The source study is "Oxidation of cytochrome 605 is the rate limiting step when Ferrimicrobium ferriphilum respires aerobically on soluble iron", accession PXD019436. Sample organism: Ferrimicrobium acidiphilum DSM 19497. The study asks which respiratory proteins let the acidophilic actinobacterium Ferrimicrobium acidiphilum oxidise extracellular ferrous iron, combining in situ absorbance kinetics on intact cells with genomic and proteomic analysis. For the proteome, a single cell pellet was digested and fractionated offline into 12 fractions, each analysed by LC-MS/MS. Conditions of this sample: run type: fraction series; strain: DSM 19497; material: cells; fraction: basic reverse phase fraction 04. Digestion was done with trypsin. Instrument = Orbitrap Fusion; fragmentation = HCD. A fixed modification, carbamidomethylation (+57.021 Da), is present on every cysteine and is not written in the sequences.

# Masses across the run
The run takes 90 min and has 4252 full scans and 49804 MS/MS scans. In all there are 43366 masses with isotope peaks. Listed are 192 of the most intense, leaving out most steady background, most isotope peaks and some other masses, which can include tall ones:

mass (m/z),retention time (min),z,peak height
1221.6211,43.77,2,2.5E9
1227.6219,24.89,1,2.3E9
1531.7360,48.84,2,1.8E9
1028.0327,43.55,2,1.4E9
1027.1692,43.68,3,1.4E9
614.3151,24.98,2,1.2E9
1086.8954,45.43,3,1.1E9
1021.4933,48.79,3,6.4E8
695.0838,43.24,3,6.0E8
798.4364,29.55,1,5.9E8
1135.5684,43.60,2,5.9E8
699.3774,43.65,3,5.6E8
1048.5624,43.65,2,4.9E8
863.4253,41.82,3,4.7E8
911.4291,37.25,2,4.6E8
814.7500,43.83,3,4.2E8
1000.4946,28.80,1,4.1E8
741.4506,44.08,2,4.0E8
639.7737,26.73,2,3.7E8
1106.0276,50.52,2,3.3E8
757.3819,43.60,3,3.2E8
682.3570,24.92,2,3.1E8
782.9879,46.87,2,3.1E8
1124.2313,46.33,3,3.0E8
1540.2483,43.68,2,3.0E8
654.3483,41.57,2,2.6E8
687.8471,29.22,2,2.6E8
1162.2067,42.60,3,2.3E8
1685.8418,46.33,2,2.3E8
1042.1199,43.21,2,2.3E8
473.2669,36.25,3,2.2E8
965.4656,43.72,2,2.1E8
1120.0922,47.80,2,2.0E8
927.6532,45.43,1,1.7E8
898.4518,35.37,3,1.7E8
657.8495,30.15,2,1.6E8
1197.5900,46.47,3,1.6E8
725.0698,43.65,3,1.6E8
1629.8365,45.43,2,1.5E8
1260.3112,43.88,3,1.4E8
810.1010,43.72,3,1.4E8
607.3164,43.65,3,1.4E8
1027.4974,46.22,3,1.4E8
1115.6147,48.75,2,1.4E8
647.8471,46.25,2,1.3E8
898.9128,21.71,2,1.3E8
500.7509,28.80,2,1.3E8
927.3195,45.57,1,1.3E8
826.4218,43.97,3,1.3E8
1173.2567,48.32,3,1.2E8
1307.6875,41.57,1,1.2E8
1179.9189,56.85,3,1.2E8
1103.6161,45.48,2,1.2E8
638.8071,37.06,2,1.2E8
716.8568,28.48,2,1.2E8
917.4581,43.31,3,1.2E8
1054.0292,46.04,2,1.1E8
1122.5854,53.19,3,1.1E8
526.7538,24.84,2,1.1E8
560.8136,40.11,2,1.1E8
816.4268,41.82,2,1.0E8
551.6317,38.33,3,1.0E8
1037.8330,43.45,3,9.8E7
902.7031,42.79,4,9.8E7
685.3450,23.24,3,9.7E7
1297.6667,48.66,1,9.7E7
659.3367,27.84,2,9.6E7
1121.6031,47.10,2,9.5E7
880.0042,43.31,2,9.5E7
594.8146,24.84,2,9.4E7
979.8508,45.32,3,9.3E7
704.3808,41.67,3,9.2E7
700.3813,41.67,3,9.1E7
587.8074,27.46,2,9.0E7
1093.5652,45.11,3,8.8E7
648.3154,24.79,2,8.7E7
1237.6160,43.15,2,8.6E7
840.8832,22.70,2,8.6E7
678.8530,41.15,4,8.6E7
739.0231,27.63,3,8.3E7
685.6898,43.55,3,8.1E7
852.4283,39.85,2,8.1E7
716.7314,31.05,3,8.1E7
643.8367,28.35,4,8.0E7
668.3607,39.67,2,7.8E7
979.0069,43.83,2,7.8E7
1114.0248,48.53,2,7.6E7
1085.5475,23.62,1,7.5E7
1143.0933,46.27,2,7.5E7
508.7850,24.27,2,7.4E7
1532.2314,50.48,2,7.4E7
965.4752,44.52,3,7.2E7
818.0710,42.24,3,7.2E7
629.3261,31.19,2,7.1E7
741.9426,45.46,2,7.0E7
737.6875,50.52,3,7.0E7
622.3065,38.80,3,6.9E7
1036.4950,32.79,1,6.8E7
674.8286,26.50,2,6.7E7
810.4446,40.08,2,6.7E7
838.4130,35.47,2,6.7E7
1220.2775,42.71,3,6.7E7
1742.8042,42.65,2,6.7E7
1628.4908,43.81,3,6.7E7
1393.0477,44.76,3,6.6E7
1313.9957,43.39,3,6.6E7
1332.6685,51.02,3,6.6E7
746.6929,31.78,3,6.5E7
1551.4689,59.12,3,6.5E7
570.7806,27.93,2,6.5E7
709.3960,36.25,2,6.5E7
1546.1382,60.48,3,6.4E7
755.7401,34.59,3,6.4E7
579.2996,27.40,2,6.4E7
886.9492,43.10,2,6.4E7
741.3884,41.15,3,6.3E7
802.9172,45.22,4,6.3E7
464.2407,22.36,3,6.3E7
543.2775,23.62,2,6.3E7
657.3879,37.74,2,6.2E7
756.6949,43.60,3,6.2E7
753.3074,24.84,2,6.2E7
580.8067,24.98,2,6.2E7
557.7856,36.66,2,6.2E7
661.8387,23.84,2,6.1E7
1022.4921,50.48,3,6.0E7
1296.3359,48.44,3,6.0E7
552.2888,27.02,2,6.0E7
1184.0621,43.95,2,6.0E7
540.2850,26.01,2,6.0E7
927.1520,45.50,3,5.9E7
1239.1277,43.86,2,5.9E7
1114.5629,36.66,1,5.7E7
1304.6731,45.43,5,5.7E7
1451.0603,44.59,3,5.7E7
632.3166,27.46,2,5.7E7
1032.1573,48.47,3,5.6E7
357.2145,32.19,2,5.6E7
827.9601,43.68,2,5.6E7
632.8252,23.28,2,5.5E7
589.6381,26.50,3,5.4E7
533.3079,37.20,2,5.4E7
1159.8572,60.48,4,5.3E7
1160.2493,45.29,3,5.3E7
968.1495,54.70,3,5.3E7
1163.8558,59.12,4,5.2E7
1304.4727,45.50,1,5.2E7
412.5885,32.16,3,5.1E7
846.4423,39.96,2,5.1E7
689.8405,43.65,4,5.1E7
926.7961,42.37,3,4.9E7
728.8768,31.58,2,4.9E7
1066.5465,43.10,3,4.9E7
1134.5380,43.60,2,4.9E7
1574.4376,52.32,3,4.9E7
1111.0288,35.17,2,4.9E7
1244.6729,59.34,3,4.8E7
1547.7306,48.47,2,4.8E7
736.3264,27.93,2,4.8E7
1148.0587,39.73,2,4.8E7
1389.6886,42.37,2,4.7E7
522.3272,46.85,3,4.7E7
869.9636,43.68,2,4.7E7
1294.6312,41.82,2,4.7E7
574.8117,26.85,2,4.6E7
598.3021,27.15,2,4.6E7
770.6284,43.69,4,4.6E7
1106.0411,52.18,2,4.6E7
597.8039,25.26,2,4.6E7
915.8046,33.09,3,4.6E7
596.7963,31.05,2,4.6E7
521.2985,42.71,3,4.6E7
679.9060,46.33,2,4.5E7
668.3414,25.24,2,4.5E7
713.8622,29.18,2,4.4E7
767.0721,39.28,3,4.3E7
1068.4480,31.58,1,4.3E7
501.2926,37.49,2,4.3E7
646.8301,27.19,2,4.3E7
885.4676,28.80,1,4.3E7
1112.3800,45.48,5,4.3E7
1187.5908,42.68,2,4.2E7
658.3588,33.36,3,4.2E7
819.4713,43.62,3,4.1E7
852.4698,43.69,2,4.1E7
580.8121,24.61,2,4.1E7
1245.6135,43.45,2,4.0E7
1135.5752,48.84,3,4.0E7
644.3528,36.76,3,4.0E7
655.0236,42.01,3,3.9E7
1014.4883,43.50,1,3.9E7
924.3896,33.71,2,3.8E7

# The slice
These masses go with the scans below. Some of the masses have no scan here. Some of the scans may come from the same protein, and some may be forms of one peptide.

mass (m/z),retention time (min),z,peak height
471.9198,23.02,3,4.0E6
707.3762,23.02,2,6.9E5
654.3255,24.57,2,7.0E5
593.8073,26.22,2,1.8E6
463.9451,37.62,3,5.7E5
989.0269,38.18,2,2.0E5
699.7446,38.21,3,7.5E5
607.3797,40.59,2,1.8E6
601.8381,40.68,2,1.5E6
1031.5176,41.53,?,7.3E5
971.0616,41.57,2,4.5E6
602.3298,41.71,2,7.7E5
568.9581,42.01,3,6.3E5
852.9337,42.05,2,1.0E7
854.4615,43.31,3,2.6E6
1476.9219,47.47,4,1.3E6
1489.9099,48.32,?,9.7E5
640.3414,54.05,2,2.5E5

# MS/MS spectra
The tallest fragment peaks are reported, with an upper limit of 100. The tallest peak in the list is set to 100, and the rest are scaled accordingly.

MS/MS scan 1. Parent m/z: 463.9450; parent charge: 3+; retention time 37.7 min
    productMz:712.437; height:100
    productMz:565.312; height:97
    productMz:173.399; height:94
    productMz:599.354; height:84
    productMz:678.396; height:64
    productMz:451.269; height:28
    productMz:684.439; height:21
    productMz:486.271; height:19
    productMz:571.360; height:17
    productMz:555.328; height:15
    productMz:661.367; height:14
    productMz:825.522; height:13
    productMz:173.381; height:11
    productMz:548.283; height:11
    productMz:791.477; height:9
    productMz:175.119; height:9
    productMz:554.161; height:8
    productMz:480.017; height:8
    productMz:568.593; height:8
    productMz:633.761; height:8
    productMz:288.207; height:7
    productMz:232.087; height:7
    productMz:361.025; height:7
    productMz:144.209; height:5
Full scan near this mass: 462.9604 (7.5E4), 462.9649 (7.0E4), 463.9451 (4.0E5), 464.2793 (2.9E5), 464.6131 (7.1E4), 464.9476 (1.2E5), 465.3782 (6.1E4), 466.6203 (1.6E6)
Peak annotations:
175.119  y1
288.207  y2
451.269  y3
486.271  b4
548.283  y4-NH3
565.312  y4
571.360  a5
599.354  b5
661.367  y5-NH3
678.396  y5
684.439  a6
712.437  b6
791.477  y6
825.522  b7
Best candidate: LRDTLLLNYLR
Confidence: almost certain, 99%
Close rivals: none close
Protein: biotin--[biotin carboxyl-carrier protein] ligase (birA, A0A0D8FXV8)

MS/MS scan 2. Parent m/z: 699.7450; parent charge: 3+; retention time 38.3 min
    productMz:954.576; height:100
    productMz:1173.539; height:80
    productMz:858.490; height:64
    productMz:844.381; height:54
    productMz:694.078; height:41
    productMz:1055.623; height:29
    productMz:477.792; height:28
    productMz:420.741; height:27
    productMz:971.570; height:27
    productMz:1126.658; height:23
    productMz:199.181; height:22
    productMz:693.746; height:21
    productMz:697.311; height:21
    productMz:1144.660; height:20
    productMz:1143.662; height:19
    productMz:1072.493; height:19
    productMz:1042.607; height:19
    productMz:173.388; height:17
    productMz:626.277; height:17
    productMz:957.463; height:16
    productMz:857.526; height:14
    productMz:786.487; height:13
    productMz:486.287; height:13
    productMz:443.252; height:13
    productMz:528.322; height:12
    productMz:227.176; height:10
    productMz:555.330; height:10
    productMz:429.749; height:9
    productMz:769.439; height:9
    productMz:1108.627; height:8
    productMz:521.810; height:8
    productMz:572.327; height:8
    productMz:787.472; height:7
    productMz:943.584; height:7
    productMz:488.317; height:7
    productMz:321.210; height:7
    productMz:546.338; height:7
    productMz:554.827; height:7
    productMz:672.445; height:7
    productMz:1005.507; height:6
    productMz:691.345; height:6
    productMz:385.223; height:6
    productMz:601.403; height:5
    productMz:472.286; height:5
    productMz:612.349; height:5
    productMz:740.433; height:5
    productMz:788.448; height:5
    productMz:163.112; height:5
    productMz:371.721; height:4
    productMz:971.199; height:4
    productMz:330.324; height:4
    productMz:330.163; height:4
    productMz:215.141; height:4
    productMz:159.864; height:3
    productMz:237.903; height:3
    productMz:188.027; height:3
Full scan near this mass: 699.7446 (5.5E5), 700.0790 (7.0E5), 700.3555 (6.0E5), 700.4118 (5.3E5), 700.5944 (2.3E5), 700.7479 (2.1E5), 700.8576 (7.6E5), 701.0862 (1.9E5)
Peak annotations:
199.181  LI-CO internal
215.141  IT internal
227.176  LI internal
385.223  b7-H2O²⁺
420.741  b8-H2O²⁺
429.749  b8²⁺
477.792  y9²⁺
486.287  b9²⁺
488.317  y4
521.810  b10²⁺
528.322  y10²⁺
546.338  b4
554.827  y11-H2O²⁺
555.330  y11-NH3²⁺
572.327  b11²⁺
601.403  y5
612.349  b12-NH3²⁺
672.445  y6
693.746  parent-H2O³⁺
694.078  parent-NH3³⁺
769.439  b7-H2O
786.487  y7
857.526  y8
858.490  b8
954.576  y9
971.570  b9
1042.607  b10
1055.623  y10
1108.627  y11-H2O
1126.658  y11
1143.662  b11
1144.660  b11 iso1
Best candidate: RLIYGPSAIATPANAITVLR
Confidence: almost certain, 99%
Close rivals: none close
Protein: Putative CDP-diacylglycerol--glycerol-3-phosphate 3-phosphatidyl-transferase 2 (pgsA2, A0A0D8FWR8)

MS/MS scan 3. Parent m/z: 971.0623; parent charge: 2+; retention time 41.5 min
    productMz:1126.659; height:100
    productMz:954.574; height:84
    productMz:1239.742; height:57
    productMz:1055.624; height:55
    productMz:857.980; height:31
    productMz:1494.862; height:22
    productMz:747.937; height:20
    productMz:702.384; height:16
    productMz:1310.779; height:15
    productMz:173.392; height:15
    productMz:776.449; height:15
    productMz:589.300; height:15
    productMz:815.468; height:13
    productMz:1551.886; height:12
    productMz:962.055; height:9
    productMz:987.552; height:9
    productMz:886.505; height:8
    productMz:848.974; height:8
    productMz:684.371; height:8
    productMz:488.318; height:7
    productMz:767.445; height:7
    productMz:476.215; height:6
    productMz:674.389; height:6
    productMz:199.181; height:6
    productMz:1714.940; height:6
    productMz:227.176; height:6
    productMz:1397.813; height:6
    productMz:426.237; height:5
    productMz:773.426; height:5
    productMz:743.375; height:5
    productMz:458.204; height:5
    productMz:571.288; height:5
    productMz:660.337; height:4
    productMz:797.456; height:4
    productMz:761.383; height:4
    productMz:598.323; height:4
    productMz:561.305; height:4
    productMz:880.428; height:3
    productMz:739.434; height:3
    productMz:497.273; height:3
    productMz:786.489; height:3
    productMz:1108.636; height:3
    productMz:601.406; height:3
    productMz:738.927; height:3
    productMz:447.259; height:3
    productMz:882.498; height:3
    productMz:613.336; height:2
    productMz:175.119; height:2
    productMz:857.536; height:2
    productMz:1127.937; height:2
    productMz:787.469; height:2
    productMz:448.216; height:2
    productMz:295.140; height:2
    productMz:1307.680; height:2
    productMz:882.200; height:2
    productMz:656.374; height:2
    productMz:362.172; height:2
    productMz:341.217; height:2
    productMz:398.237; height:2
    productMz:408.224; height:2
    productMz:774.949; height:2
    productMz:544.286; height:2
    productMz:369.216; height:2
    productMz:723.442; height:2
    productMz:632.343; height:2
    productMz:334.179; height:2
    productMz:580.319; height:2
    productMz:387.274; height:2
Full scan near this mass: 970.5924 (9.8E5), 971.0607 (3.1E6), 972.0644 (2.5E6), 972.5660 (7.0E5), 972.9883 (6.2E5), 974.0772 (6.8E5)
Against scan 2, the neutral mass is about 156.10 Da lighter. Shared peaks include scan 2's y4, y5, y7, y9, y10 and y11. Shifted by that mass: that scan's b8 to 702.384 (b7 here), b9 to 815.468 (b8 here), b10 to 886.505 (b9 here), b11 to 987.552 (b10 here).
Peak annotations:
175.119  y1
199.181  a2
227.176  b2
334.179  IYG internal
369.216  PSAI internal
387.274  y3
447.259  b4
488.318  y4
601.406  y5
613.336  b6-H2O
674.389  a7
684.371  b7-H2O
702.384  b7
738.927  y15-H2O²⁺
739.434  y15-H2O²⁺ iso1
747.937  y15²⁺
767.445  y16-H2O²⁺
776.449  y16²⁺
786.489  y7
787.469  a8
797.456  b8-H2O
815.468  b8
848.974  y17-H2O²⁺
857.980  y17²⁺
886.505  b9
954.574  y9
962.055  parent-H2O²⁺
987.552  b10
1055.624  y10
1126.659  y11
1239.742  y12
1310.779  y13
1397.813  y14
1494.862  y15
1551.886  y16
1714.940  y17
Best candidate: LIYGPSAIATPANAITVLR
Confidence: almost certain, 99%
Close rivals: none close
Protein: Putative CDP-diacylglycerol--glycerol-3-phosphate 3-phosphatidyl-transferase 2 (pgsA2, A0A0D8FWR8)

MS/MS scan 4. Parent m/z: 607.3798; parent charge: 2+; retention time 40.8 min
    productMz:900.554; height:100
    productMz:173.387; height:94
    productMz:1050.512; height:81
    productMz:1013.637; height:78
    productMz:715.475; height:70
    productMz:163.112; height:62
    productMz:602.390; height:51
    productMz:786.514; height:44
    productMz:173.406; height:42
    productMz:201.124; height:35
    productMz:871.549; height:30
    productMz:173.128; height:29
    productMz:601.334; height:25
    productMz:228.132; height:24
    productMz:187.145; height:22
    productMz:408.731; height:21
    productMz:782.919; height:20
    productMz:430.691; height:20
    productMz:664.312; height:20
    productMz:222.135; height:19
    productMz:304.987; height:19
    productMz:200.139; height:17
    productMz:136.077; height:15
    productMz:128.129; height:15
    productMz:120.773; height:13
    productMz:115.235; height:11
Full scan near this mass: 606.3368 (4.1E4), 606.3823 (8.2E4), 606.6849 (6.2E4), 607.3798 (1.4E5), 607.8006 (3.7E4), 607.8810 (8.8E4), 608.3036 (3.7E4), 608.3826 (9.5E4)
Peak annotations:
173.128  a2
201.124  b2
602.390  y6
715.475  y7
786.514  y8
900.554  y9
1013.637  y10
Best candidate: VTLNALLTGAIK
Confidence: highly likely, 90%
Close rivals: none close
Protein: Putative 2-aminoethylphosphonate-binding periplasmic protein (phnS, A0A0D8FUI5)

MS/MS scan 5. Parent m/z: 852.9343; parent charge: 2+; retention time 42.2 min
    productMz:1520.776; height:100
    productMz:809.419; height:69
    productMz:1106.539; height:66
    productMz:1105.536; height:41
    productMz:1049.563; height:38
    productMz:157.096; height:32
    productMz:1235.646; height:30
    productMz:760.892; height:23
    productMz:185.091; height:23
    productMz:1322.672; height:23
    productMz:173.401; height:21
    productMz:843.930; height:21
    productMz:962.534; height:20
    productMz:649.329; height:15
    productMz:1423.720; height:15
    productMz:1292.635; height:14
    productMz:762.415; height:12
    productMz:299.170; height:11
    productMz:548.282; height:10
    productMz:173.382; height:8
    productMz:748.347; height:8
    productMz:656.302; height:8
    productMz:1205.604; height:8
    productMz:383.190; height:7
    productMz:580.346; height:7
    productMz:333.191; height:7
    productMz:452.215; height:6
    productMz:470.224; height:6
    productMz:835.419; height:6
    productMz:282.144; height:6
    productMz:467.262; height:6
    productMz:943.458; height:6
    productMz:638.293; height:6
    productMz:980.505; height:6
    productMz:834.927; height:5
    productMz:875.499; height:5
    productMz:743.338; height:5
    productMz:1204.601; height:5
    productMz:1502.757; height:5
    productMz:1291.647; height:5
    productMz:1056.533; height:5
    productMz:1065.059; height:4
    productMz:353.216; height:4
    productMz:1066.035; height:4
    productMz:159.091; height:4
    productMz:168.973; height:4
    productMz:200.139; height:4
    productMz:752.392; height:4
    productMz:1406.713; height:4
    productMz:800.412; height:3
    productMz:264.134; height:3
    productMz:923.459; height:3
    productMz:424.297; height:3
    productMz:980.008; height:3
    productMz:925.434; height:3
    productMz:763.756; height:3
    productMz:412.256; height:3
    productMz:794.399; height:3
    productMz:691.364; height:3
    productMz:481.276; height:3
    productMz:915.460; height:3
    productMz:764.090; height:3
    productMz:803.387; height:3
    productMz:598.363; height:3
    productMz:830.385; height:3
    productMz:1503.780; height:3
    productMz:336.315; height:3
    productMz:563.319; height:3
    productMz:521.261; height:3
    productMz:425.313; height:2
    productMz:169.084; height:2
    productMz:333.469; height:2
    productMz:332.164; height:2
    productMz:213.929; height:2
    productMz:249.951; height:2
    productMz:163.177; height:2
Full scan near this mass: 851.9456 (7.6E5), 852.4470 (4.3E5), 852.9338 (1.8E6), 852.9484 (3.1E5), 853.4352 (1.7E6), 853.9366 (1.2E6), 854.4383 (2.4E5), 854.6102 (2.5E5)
Peak annotations:
157.096  a2
159.091  immonium W
185.091  b2
264.134  b3-H2O
282.144  b3
333.191  y2
383.190  b4
452.215  b5-H2O
470.224  b5
548.282  y4
638.293  b6-H2O
649.329  y5
656.302  b6
743.338  b7
760.892  y13²⁺
762.415  y6
800.412  y14-H2O²⁺
809.419  y14²⁺
843.930  parent-H2O²⁺
875.499  y7
915.460  a9
925.434  b9-H2O
943.458  b9
962.534  y8
1049.563  y9
1056.533  b10
1235.646  y10
1322.672  y11
1423.720  y12
1502.757  y13-H2O
1520.776  y13
Best candidate: SPPTSWSSLLTSQWK
Confidence: almost certain, 99%
Close rivals: none close
Protein: Putative 2-aminoethylphosphonate-binding periplasmic protein (phnS, A0A0D8FUI5)

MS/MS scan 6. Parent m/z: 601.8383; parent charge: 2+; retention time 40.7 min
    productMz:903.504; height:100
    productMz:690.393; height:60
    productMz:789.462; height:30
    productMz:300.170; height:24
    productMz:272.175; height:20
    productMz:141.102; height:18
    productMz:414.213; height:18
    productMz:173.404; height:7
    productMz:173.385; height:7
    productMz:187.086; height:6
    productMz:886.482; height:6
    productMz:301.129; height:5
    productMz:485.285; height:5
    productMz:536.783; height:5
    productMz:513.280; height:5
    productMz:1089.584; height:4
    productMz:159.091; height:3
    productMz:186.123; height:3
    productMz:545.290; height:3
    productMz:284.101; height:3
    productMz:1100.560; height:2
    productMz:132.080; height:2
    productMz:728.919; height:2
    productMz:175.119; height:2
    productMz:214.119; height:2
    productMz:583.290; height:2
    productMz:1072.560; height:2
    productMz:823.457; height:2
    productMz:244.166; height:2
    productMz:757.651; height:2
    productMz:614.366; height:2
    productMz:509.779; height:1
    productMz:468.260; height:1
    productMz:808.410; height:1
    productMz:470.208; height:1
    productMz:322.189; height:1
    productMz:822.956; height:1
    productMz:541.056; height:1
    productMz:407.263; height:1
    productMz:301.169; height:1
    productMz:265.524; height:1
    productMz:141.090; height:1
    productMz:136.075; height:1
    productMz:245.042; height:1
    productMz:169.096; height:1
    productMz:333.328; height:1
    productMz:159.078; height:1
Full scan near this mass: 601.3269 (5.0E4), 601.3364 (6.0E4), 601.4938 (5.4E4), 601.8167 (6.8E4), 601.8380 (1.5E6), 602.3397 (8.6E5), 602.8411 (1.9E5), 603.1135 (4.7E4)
Peak annotations:
141.102  PA-CO internal
159.091  immonium W
169.096  PA internal
175.119  y1
186.123  NV-CO internal
214.119  NV internal
272.175  a2
300.170  b2
301.129  WN internal
322.189  y2
414.213  b3
485.285  a4
513.280  b4
536.783  y9-NH3²⁺
545.290  y9²⁺
583.290  b5-NH3
690.393  y6
789.462  y7
886.482  y8-NH3
903.504  y8
1072.560  y9-NH3
1089.584  y9
Best candidate: LWNVSPALFR
Confidence: almost certain, 99%
Close rivals: none close
Protein: Heme A synthase (ctaA2, A0A0D8FQR8)

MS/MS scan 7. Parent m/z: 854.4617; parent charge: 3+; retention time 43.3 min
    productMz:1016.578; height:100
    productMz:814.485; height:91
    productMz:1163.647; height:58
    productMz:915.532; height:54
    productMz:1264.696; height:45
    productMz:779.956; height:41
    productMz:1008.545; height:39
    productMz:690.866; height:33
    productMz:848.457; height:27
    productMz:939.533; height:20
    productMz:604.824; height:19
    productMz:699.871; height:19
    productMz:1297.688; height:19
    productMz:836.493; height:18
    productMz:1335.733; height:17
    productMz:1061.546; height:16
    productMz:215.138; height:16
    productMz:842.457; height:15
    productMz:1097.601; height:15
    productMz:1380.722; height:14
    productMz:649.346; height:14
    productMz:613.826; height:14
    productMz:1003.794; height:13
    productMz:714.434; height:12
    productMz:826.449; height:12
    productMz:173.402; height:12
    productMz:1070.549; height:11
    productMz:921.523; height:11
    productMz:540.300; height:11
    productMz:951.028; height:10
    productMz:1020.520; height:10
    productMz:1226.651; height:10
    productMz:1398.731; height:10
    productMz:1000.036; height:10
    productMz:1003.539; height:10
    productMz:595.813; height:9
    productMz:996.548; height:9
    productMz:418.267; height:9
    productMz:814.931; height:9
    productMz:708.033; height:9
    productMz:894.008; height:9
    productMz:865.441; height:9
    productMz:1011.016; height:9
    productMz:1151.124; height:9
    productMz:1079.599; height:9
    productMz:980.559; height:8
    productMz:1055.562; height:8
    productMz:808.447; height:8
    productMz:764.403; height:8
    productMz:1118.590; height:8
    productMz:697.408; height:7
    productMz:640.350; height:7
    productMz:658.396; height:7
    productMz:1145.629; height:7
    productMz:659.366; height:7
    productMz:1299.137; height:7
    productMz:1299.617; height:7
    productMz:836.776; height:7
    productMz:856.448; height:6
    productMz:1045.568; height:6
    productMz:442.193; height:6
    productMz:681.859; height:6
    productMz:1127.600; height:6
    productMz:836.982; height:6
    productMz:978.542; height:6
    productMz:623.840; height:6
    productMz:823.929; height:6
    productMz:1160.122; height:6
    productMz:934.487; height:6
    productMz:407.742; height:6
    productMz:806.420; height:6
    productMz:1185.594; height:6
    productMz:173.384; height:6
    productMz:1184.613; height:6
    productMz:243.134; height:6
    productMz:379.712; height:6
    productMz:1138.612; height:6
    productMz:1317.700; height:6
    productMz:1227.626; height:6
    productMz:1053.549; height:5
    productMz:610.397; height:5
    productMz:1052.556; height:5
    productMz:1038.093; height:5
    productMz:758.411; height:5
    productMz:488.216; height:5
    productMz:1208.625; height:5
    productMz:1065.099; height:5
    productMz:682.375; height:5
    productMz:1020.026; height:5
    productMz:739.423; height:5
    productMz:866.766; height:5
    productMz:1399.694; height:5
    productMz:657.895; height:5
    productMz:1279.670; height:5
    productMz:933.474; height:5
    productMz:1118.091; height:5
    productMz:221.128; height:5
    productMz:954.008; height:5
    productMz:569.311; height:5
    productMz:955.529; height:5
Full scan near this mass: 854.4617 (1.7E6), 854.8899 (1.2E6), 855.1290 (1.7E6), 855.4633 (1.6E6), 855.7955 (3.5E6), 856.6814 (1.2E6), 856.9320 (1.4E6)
Peak annotations:
215.138  a2
243.134  b2
407.742  y7²⁺
418.267  y4
488.216  b5
540.300  b11-H2O²⁺
569.311  PWLTA internal
604.824  b12-H2O²⁺
613.826  b12²⁺
623.840  y11-H2O²⁺
649.346  b13²⁺
659.366  y12-H2O²⁺
690.866  b14-H2O²⁺
699.871  b14²⁺
764.403  b15-H2O²⁺
808.447  b8-H2O
814.485  y7
814.931  b16-H2O²⁺
823.929  b16²⁺
826.449  b8
848.457  parent-H2O³⁺
865.441  b17-H2O²⁺
915.532  y8
921.523  b9-H2O
939.533  b9
978.542  b10-H2O
996.548  b10
1016.578  y9
1079.599  b11-H2O
1097.601  b11
1145.629  y10-H2O
1151.124  y22-H2O²⁺
1160.122  y22²⁺
1163.647  y10
1208.625  b12-H2O
1226.651  b12
1264.696  y11
1279.670  b13-H2O
1297.688  b13
1335.733  y12
1380.722  b14-H2O
1398.731  b14
Best candidate: Q(+0.98)LGGMKPIIGTEATFTTPWLTAVK
Confidence: almost certain, 99%
Close rivals: none close
Protein: Receptor family ligand binding region (FEAC_17160, A0A0D8FU55)

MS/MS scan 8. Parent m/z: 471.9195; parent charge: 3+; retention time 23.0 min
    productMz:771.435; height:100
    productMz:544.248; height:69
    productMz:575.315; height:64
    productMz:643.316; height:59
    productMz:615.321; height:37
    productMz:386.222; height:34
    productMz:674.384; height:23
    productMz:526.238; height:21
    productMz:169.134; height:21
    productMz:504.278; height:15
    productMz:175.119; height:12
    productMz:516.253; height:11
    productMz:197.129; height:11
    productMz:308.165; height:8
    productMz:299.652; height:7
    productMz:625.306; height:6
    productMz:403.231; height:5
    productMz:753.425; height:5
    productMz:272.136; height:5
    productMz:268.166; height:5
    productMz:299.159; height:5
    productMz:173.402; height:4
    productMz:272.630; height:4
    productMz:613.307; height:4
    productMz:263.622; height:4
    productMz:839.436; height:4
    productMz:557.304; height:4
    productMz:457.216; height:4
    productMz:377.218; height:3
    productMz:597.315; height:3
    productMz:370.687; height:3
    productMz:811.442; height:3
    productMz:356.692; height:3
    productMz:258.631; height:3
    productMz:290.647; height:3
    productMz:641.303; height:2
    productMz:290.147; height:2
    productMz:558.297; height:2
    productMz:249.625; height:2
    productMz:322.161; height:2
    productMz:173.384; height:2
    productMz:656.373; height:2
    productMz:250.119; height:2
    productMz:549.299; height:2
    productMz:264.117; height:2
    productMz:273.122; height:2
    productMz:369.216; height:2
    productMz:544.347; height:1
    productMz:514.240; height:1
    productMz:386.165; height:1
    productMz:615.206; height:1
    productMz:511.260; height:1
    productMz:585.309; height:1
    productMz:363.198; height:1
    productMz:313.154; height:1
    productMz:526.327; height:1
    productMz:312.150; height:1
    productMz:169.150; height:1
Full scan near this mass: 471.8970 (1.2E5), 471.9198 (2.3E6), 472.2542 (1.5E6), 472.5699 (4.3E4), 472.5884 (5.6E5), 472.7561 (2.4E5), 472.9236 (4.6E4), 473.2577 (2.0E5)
Peak annotations:
169.134  VP-CO internal
175.119  y1
197.129  VP internal
263.622  b5-H2O²⁺
264.117  b5-NH3²⁺
268.166  PVA internal
272.136  y2-H2O
272.630  b5²⁺
273.122  y2-NH3
290.147  y2
313.154  b6-H2O²⁺
322.161  b6²⁺
369.216  PVAT internal
370.687  b7²⁺
377.218  y7-H2O²⁺
386.222  y7²⁺
403.231  y3
457.216  b4
504.278  y4
516.253  a5
526.238  b5-H2O
544.248  b5
557.304  y5-H2O
575.315  y5
615.321  a6
625.306  b6-H2O
643.316  b6
656.373  y6-H2O
674.384  y6
753.425  y7-H2O
771.435  y7
811.442  a8
839.436  b8
Best candidate: ARDNSVPVATIDR
Confidence: almost certain, 99%
Close rivals: none close
Protein: Probable transcriptional regulatory protein FEAC_02710 (FEAC_02710, A0A0D8FY58)

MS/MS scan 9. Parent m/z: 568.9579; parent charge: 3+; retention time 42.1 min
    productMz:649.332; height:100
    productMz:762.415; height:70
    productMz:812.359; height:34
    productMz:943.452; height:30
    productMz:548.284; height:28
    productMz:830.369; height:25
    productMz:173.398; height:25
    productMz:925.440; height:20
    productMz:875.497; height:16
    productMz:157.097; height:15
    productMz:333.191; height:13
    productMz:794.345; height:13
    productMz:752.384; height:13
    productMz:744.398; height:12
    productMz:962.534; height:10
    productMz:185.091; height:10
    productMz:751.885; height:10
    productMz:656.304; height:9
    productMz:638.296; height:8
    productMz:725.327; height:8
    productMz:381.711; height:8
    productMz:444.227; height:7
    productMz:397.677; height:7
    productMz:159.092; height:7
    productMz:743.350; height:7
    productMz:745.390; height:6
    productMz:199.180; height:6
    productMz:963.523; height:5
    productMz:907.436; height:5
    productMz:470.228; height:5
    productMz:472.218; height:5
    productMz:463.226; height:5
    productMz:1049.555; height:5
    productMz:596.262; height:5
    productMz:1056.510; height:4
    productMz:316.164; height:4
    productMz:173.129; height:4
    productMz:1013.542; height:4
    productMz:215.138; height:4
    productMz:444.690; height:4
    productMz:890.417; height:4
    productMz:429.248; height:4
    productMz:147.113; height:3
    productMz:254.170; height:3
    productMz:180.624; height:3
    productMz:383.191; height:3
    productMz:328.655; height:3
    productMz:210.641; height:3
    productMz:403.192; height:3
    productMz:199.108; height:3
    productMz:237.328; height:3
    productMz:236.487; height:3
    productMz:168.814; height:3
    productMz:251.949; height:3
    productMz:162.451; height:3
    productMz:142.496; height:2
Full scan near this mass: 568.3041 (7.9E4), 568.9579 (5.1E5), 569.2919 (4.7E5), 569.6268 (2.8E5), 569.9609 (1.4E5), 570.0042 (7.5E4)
Same neutral mass as scan 5, in a different charge state and at about the same time. Recurring here: that scan's b9, y2, y4, y5, y6, y7, y8 and y9.
Peak annotations:
147.113  y1
157.097  a2
159.092  immonium W
185.091  b2
199.108  PT internal
215.138  LT internal
316.164  y2-NH3
333.191  y2
381.711  y6²⁺
383.191  b4
429.248  y7-H2O²⁺
444.227  y3-NH3
470.228  b5
472.218  PTSW internal
548.284  y4
638.296  b6-H2O
649.332  y5
656.304  b6
725.327  b7-H2O
744.398  y6-H2O
745.390  y6-NH3
751.885  y13-H2O²⁺
752.384  y13-NH3²⁺
762.415  y6
812.359  b8-H2O
830.369  b8
875.497  y7
925.440  b9-H2O
943.452  b9
962.534  y8
1049.555  y9
Best candidate: SPPTSWSSLLTSQWK
Confidence: almost certain, 99%
Close rivals: none close
Protein: Putative 2-aminoethylphosphonate-binding periplasmic protein (phnS, A0A0D8FUI5)

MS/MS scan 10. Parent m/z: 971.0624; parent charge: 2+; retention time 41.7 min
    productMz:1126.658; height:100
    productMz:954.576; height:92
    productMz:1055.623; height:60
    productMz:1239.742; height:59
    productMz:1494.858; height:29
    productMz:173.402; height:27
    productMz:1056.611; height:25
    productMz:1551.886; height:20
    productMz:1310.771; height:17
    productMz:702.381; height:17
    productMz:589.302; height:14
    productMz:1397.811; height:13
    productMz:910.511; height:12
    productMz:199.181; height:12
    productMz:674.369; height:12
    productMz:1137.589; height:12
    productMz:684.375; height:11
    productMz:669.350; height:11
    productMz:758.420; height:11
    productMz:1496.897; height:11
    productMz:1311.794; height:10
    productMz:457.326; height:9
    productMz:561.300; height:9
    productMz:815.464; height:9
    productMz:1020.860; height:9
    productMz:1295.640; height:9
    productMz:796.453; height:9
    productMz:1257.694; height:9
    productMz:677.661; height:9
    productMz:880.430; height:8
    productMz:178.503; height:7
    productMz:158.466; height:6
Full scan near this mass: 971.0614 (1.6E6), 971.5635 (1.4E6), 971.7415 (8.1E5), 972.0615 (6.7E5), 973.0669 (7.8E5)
The same precursor as scan 3 and at about the same time. Recurring here: that scan's y9, y10, y11, y12, y13, y14, y15 and y16.
Peak annotations:
199.181  a2
684.375  b7-H2O
702.381  b7
815.464  b8
954.576  y9
1055.623  y10
1126.658  y11
1239.742  y12
1310.771  y13
1397.811  y14
1494.858  y15
1551.886  y16
Best candidate: LIYGPSAIATPANAITVLR
Confidence: highly likely, 90%
Close rivals: none close
Protein: Putative CDP-diacylglycerol--glycerol-3-phosphate 3-phosphatidyl-transferase 2 (pgsA2, A0A0D8FWR8)

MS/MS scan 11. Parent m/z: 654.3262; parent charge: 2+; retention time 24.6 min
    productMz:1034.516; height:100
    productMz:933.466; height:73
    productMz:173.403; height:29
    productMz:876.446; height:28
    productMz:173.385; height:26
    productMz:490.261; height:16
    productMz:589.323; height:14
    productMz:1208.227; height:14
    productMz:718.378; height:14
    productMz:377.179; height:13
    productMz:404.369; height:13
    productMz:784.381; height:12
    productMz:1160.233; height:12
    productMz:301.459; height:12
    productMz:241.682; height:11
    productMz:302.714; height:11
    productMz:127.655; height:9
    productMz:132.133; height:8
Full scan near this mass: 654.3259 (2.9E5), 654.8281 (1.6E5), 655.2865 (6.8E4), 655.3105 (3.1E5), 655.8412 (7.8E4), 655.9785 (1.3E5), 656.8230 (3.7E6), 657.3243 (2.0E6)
Peak annotations:
377.179  y3
490.261  y4
718.378  y6
876.446  y8
933.466  y9
1034.516  y10
Best candidate: SSVTGGTQ(+0.98)VLSDR
Confidence: almost certain, 98%
Close rivals: none close
Protein: Potassium-transporting ATPase ATP-binding subunit (kdpB2, A0A0D8FT20)

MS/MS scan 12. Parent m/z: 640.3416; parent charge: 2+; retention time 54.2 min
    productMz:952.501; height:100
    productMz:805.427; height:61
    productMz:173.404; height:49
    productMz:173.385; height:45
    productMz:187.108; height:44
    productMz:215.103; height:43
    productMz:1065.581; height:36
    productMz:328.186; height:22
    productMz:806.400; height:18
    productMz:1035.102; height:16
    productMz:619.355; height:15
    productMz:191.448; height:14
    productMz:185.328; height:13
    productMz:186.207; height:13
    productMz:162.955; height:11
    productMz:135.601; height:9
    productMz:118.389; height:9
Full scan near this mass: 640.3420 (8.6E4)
Peak annotations:
187.108  a2
215.103  b2
1065.581  y10
Best candidate: DVSGAFSARTIR
Confidence: less likely, 35%
Close rivals: none close
Protein: Uncharacterized protein (FEAC_14080, A0A0D8FUW8), if the peptide is right

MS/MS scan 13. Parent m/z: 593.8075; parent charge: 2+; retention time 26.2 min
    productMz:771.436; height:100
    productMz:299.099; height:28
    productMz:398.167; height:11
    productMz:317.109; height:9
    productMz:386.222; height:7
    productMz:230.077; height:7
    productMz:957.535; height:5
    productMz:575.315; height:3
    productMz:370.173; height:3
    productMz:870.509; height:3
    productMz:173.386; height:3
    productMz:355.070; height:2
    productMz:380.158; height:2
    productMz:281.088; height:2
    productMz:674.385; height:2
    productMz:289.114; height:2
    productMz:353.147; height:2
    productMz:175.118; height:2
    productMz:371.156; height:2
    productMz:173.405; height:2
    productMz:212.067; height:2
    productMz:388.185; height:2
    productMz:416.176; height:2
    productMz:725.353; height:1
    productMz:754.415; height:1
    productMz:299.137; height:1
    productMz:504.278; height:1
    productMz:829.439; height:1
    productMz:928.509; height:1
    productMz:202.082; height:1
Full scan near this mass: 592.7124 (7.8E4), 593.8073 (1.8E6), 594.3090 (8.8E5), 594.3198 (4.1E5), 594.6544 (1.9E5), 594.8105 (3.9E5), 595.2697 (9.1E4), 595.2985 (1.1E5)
Against scan 8, this peptide measures about 227.14 Da lighter. Recurring here: scan 8's y1, y4, y5, y6, y7 and y7²⁺. Shifted by that mass: scan 8's b4 to 230.077 (b2 here), b5 to 317.109 (b3 here), b6 to 416.176 (b4 here).
Peak annotations:
175.118  y1
202.082  a2
212.067  b2-H2O
230.077  b2
289.114  a3
299.099  b3-H2O
317.109  b3
386.222  y7²⁺
388.185  a4
398.167  b4-H2O
416.176  b4
504.278  y4
575.315  y5
674.385  y6
754.415  y7-NH3
771.436  y7
870.509  y8
957.535  y9
Best candidate: DNSVPVATIDR
Confidence: almost certain, 99%
Close rivals: none close
Protein: Probable transcriptional regulatory protein FEAC_02710 (FEAC_02710, A0A0D8FY58)

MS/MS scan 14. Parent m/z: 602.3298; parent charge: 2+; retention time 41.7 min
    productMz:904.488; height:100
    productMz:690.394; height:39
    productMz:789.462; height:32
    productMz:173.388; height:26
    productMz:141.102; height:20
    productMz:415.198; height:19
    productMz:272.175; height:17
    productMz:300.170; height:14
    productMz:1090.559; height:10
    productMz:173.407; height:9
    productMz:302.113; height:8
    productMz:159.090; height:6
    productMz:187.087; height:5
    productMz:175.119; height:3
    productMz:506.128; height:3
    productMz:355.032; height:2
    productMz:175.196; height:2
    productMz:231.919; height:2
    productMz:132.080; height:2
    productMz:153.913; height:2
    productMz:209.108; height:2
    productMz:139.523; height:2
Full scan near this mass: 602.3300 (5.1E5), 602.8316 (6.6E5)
Relative to scan 6, the neutral mass is about 0.98 Da heavier. The peaks in common include scan 6's b2, y1, y6 and y7. Moved by the same mass: that scan's b3 to 415.198, y8 to 904.488, y9 to 1090.559.
Peak annotations:
159.090  immonium W
175.119  y1
272.175  a2
300.170  b2
302.113  WN(+0.98) internal
415.198  b3
690.394  y6
789.462  y7
904.488  y8
1090.559  y9
Best candidate: LWN(+0.98)VSPALFR
Confidence: almost certain, 99%
Close rivals: none close
Protein: Heme A synthase (ctaA2, A0A0D8FQR8)

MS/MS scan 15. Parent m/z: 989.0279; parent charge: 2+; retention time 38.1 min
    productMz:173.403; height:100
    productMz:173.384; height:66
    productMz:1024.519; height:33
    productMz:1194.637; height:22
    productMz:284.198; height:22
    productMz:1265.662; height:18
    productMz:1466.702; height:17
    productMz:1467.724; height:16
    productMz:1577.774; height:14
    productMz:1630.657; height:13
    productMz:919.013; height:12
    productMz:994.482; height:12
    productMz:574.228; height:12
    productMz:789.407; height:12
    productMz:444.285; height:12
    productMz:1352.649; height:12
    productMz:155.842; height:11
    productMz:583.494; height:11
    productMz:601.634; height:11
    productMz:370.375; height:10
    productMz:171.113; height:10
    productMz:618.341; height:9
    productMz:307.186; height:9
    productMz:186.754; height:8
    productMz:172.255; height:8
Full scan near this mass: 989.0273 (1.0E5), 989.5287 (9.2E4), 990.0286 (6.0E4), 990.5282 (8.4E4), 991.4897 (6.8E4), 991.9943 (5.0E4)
Peak annotations:
171.113  b2
284.198  b3
444.285  y4
618.341  y6
1024.519  y10
1194.637  y12
1265.662  y13
1577.774  y16-NH3
Best candidate: VALVQNSAGIGFAMSSPSLK
Confidence: highly likely, 90%
Close rivals: none close
Protein: Putative 2-aminoethylphosphonate-binding periplasmic protein (phnS, A0A0D8FUI5)

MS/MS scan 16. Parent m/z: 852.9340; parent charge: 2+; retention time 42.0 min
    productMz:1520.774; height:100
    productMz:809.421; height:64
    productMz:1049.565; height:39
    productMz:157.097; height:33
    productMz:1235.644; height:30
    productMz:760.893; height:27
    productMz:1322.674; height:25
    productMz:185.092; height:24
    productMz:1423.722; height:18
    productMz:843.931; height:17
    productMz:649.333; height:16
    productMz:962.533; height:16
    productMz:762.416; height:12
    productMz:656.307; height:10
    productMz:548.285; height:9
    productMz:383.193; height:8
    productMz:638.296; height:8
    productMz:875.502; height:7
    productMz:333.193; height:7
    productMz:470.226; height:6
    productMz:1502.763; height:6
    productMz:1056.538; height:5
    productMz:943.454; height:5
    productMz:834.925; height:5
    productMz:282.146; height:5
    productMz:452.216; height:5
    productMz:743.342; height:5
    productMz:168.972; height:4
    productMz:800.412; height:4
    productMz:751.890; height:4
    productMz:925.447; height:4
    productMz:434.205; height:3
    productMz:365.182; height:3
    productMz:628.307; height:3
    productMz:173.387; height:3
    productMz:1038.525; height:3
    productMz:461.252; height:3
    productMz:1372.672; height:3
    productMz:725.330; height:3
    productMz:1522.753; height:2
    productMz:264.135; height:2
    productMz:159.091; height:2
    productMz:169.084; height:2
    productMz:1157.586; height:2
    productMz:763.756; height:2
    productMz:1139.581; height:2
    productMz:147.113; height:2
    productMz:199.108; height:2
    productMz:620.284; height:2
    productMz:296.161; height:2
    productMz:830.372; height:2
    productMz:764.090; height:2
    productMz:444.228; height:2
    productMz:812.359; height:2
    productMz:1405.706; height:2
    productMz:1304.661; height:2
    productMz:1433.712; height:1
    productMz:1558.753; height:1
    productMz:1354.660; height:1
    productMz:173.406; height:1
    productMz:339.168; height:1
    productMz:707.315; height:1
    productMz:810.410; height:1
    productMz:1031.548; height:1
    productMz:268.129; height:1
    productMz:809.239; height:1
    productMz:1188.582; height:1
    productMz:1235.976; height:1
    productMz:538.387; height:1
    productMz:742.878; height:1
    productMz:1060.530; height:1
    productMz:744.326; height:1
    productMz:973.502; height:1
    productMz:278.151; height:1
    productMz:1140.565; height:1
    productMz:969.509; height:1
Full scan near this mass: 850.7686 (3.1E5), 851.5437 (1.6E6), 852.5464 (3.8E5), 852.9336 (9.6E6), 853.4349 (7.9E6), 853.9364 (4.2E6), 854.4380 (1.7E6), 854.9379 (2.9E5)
The same precursor as scan 5 and at about the same time. The peaks in common include that scan's y8, y9, y10, y11, y12, y13, y13²⁺ and y14²⁺.
Peak annotations:
147.113  y1
157.097  a2
159.091  immonium W
185.092  b2
199.108  PT internal
264.135  b3-H2O
278.151  PPT-H2O internal
282.146  b3
296.161  PPT internal
333.193  y2
365.182  b4-H2O
383.193  b4
444.228  y3-NH3
452.216  b5-H2O
461.252  y3
470.226  b5
548.285  y4
628.307  a6
638.296  b6-H2O
649.333  y5
656.307  b6
725.330  b7-H2O
743.342  b7
751.890  y13-H2O²⁺
760.893  y13²⁺
762.416  y6
800.412  y14-H2O²⁺
809.421  y14²⁺
812.359  b8-H2O
830.372  b8
843.931  parent-H2O²⁺
875.502  y7
925.447  b9-H2O
943.454  b9
962.533  y8
1031.548  y9-H2O
1038.525  b10-H2O
1049.565  y9
1056.538  b10
1139.581  b11-H2O
1157.586  b11
1235.644  y10
1304.661  y11-H2O
1322.674  y11
1354.660  b13-H2O
1372.672  b13
1405.706  y12-H2O
1423.722  y12
1502.763  y13-H2O
1520.774  y13
1558.753  b14
Best candidate: SPPTSWSSLLTSQWK
Confidence: almost certain, 99%
Close rivals: none close
Protein: Putative 2-aminoethylphosphonate-binding periplasmic protein (phnS, A0A0D8FUI5)

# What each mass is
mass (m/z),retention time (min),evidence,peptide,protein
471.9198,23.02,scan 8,ARDNSVPVATIDR,Probable transcriptional regulatory protein FEAC_02710 (A0A0D8FY58)
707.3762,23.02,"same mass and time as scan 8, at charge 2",ARDNSVPVATIDR,Probable transcriptional regulatory protein FEAC_02710 (A0A0D8FY58)
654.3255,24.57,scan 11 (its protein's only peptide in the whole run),SSVTGGTQ(+0.98)VLSDR,kdpB2 (rests on one peptide)
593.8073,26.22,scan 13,DNSVPVATIDR,Probable transcriptional regulatory protein FEAC_02710 (A0A0D8FY58)
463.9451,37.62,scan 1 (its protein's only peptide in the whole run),LRDTLLLNYLR,birA (rests on one peptide)
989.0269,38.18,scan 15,VALVQNSAGIGFAMSSPSLK,phnS
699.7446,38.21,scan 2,RLIYGPSAIATPANAITVLR,pgsA2
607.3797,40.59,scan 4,VTLNALLTGAIK,phnS
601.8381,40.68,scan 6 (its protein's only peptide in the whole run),LWNVSPALFR,ctaA2 (rests on one peptide)
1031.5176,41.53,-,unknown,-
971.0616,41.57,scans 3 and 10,LIYGPSAIATPANAITVLR,pgsA2
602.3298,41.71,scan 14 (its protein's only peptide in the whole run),LWN(+0.98)VSPALFR,ctaA2 (rests on one peptide)
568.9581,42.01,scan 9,SPPTSWSSLLTSQWK,phnS
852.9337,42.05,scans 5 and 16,SPPTSWSSLLTSQWK,phnS
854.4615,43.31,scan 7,Q(+0.98)LGGMKPIIGTEATFTTPWLTAVK,Receptor family ligand binding region (A0A0D8FU55)
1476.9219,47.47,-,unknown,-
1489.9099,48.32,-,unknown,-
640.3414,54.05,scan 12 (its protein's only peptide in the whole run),DVSGAFSARTIR (only a guess),"Uncharacterized protein (A0A0D8FUW8), if the peptide is right (rests on one peptide)"

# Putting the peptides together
- Scans 2, 3 and 10: 2 peptides of Putative CDP-diacylglycerol--glycerol-3-phosphate 3-phosphatidyl-transferase 2 (pgsA2, A0A0D8FWR8). These scans cover residues 6-25 of its 186 residues.
- Scans 4, 5, 9, 15 and 16: 3 peptides of Putative 2-aminoethylphosphonate-binding periplasmic protein (phnS, A0A0D8FUI5). These scans cover residues 158-172 and 223-254 of its 355 residues.
- Scans 8 and 13: 2 peptides of Probable transcriptional regulatory protein FEAC_02710 (FEAC_02710, A0A0D8FY58). These scans cover residues 56-68 of its 249 residues.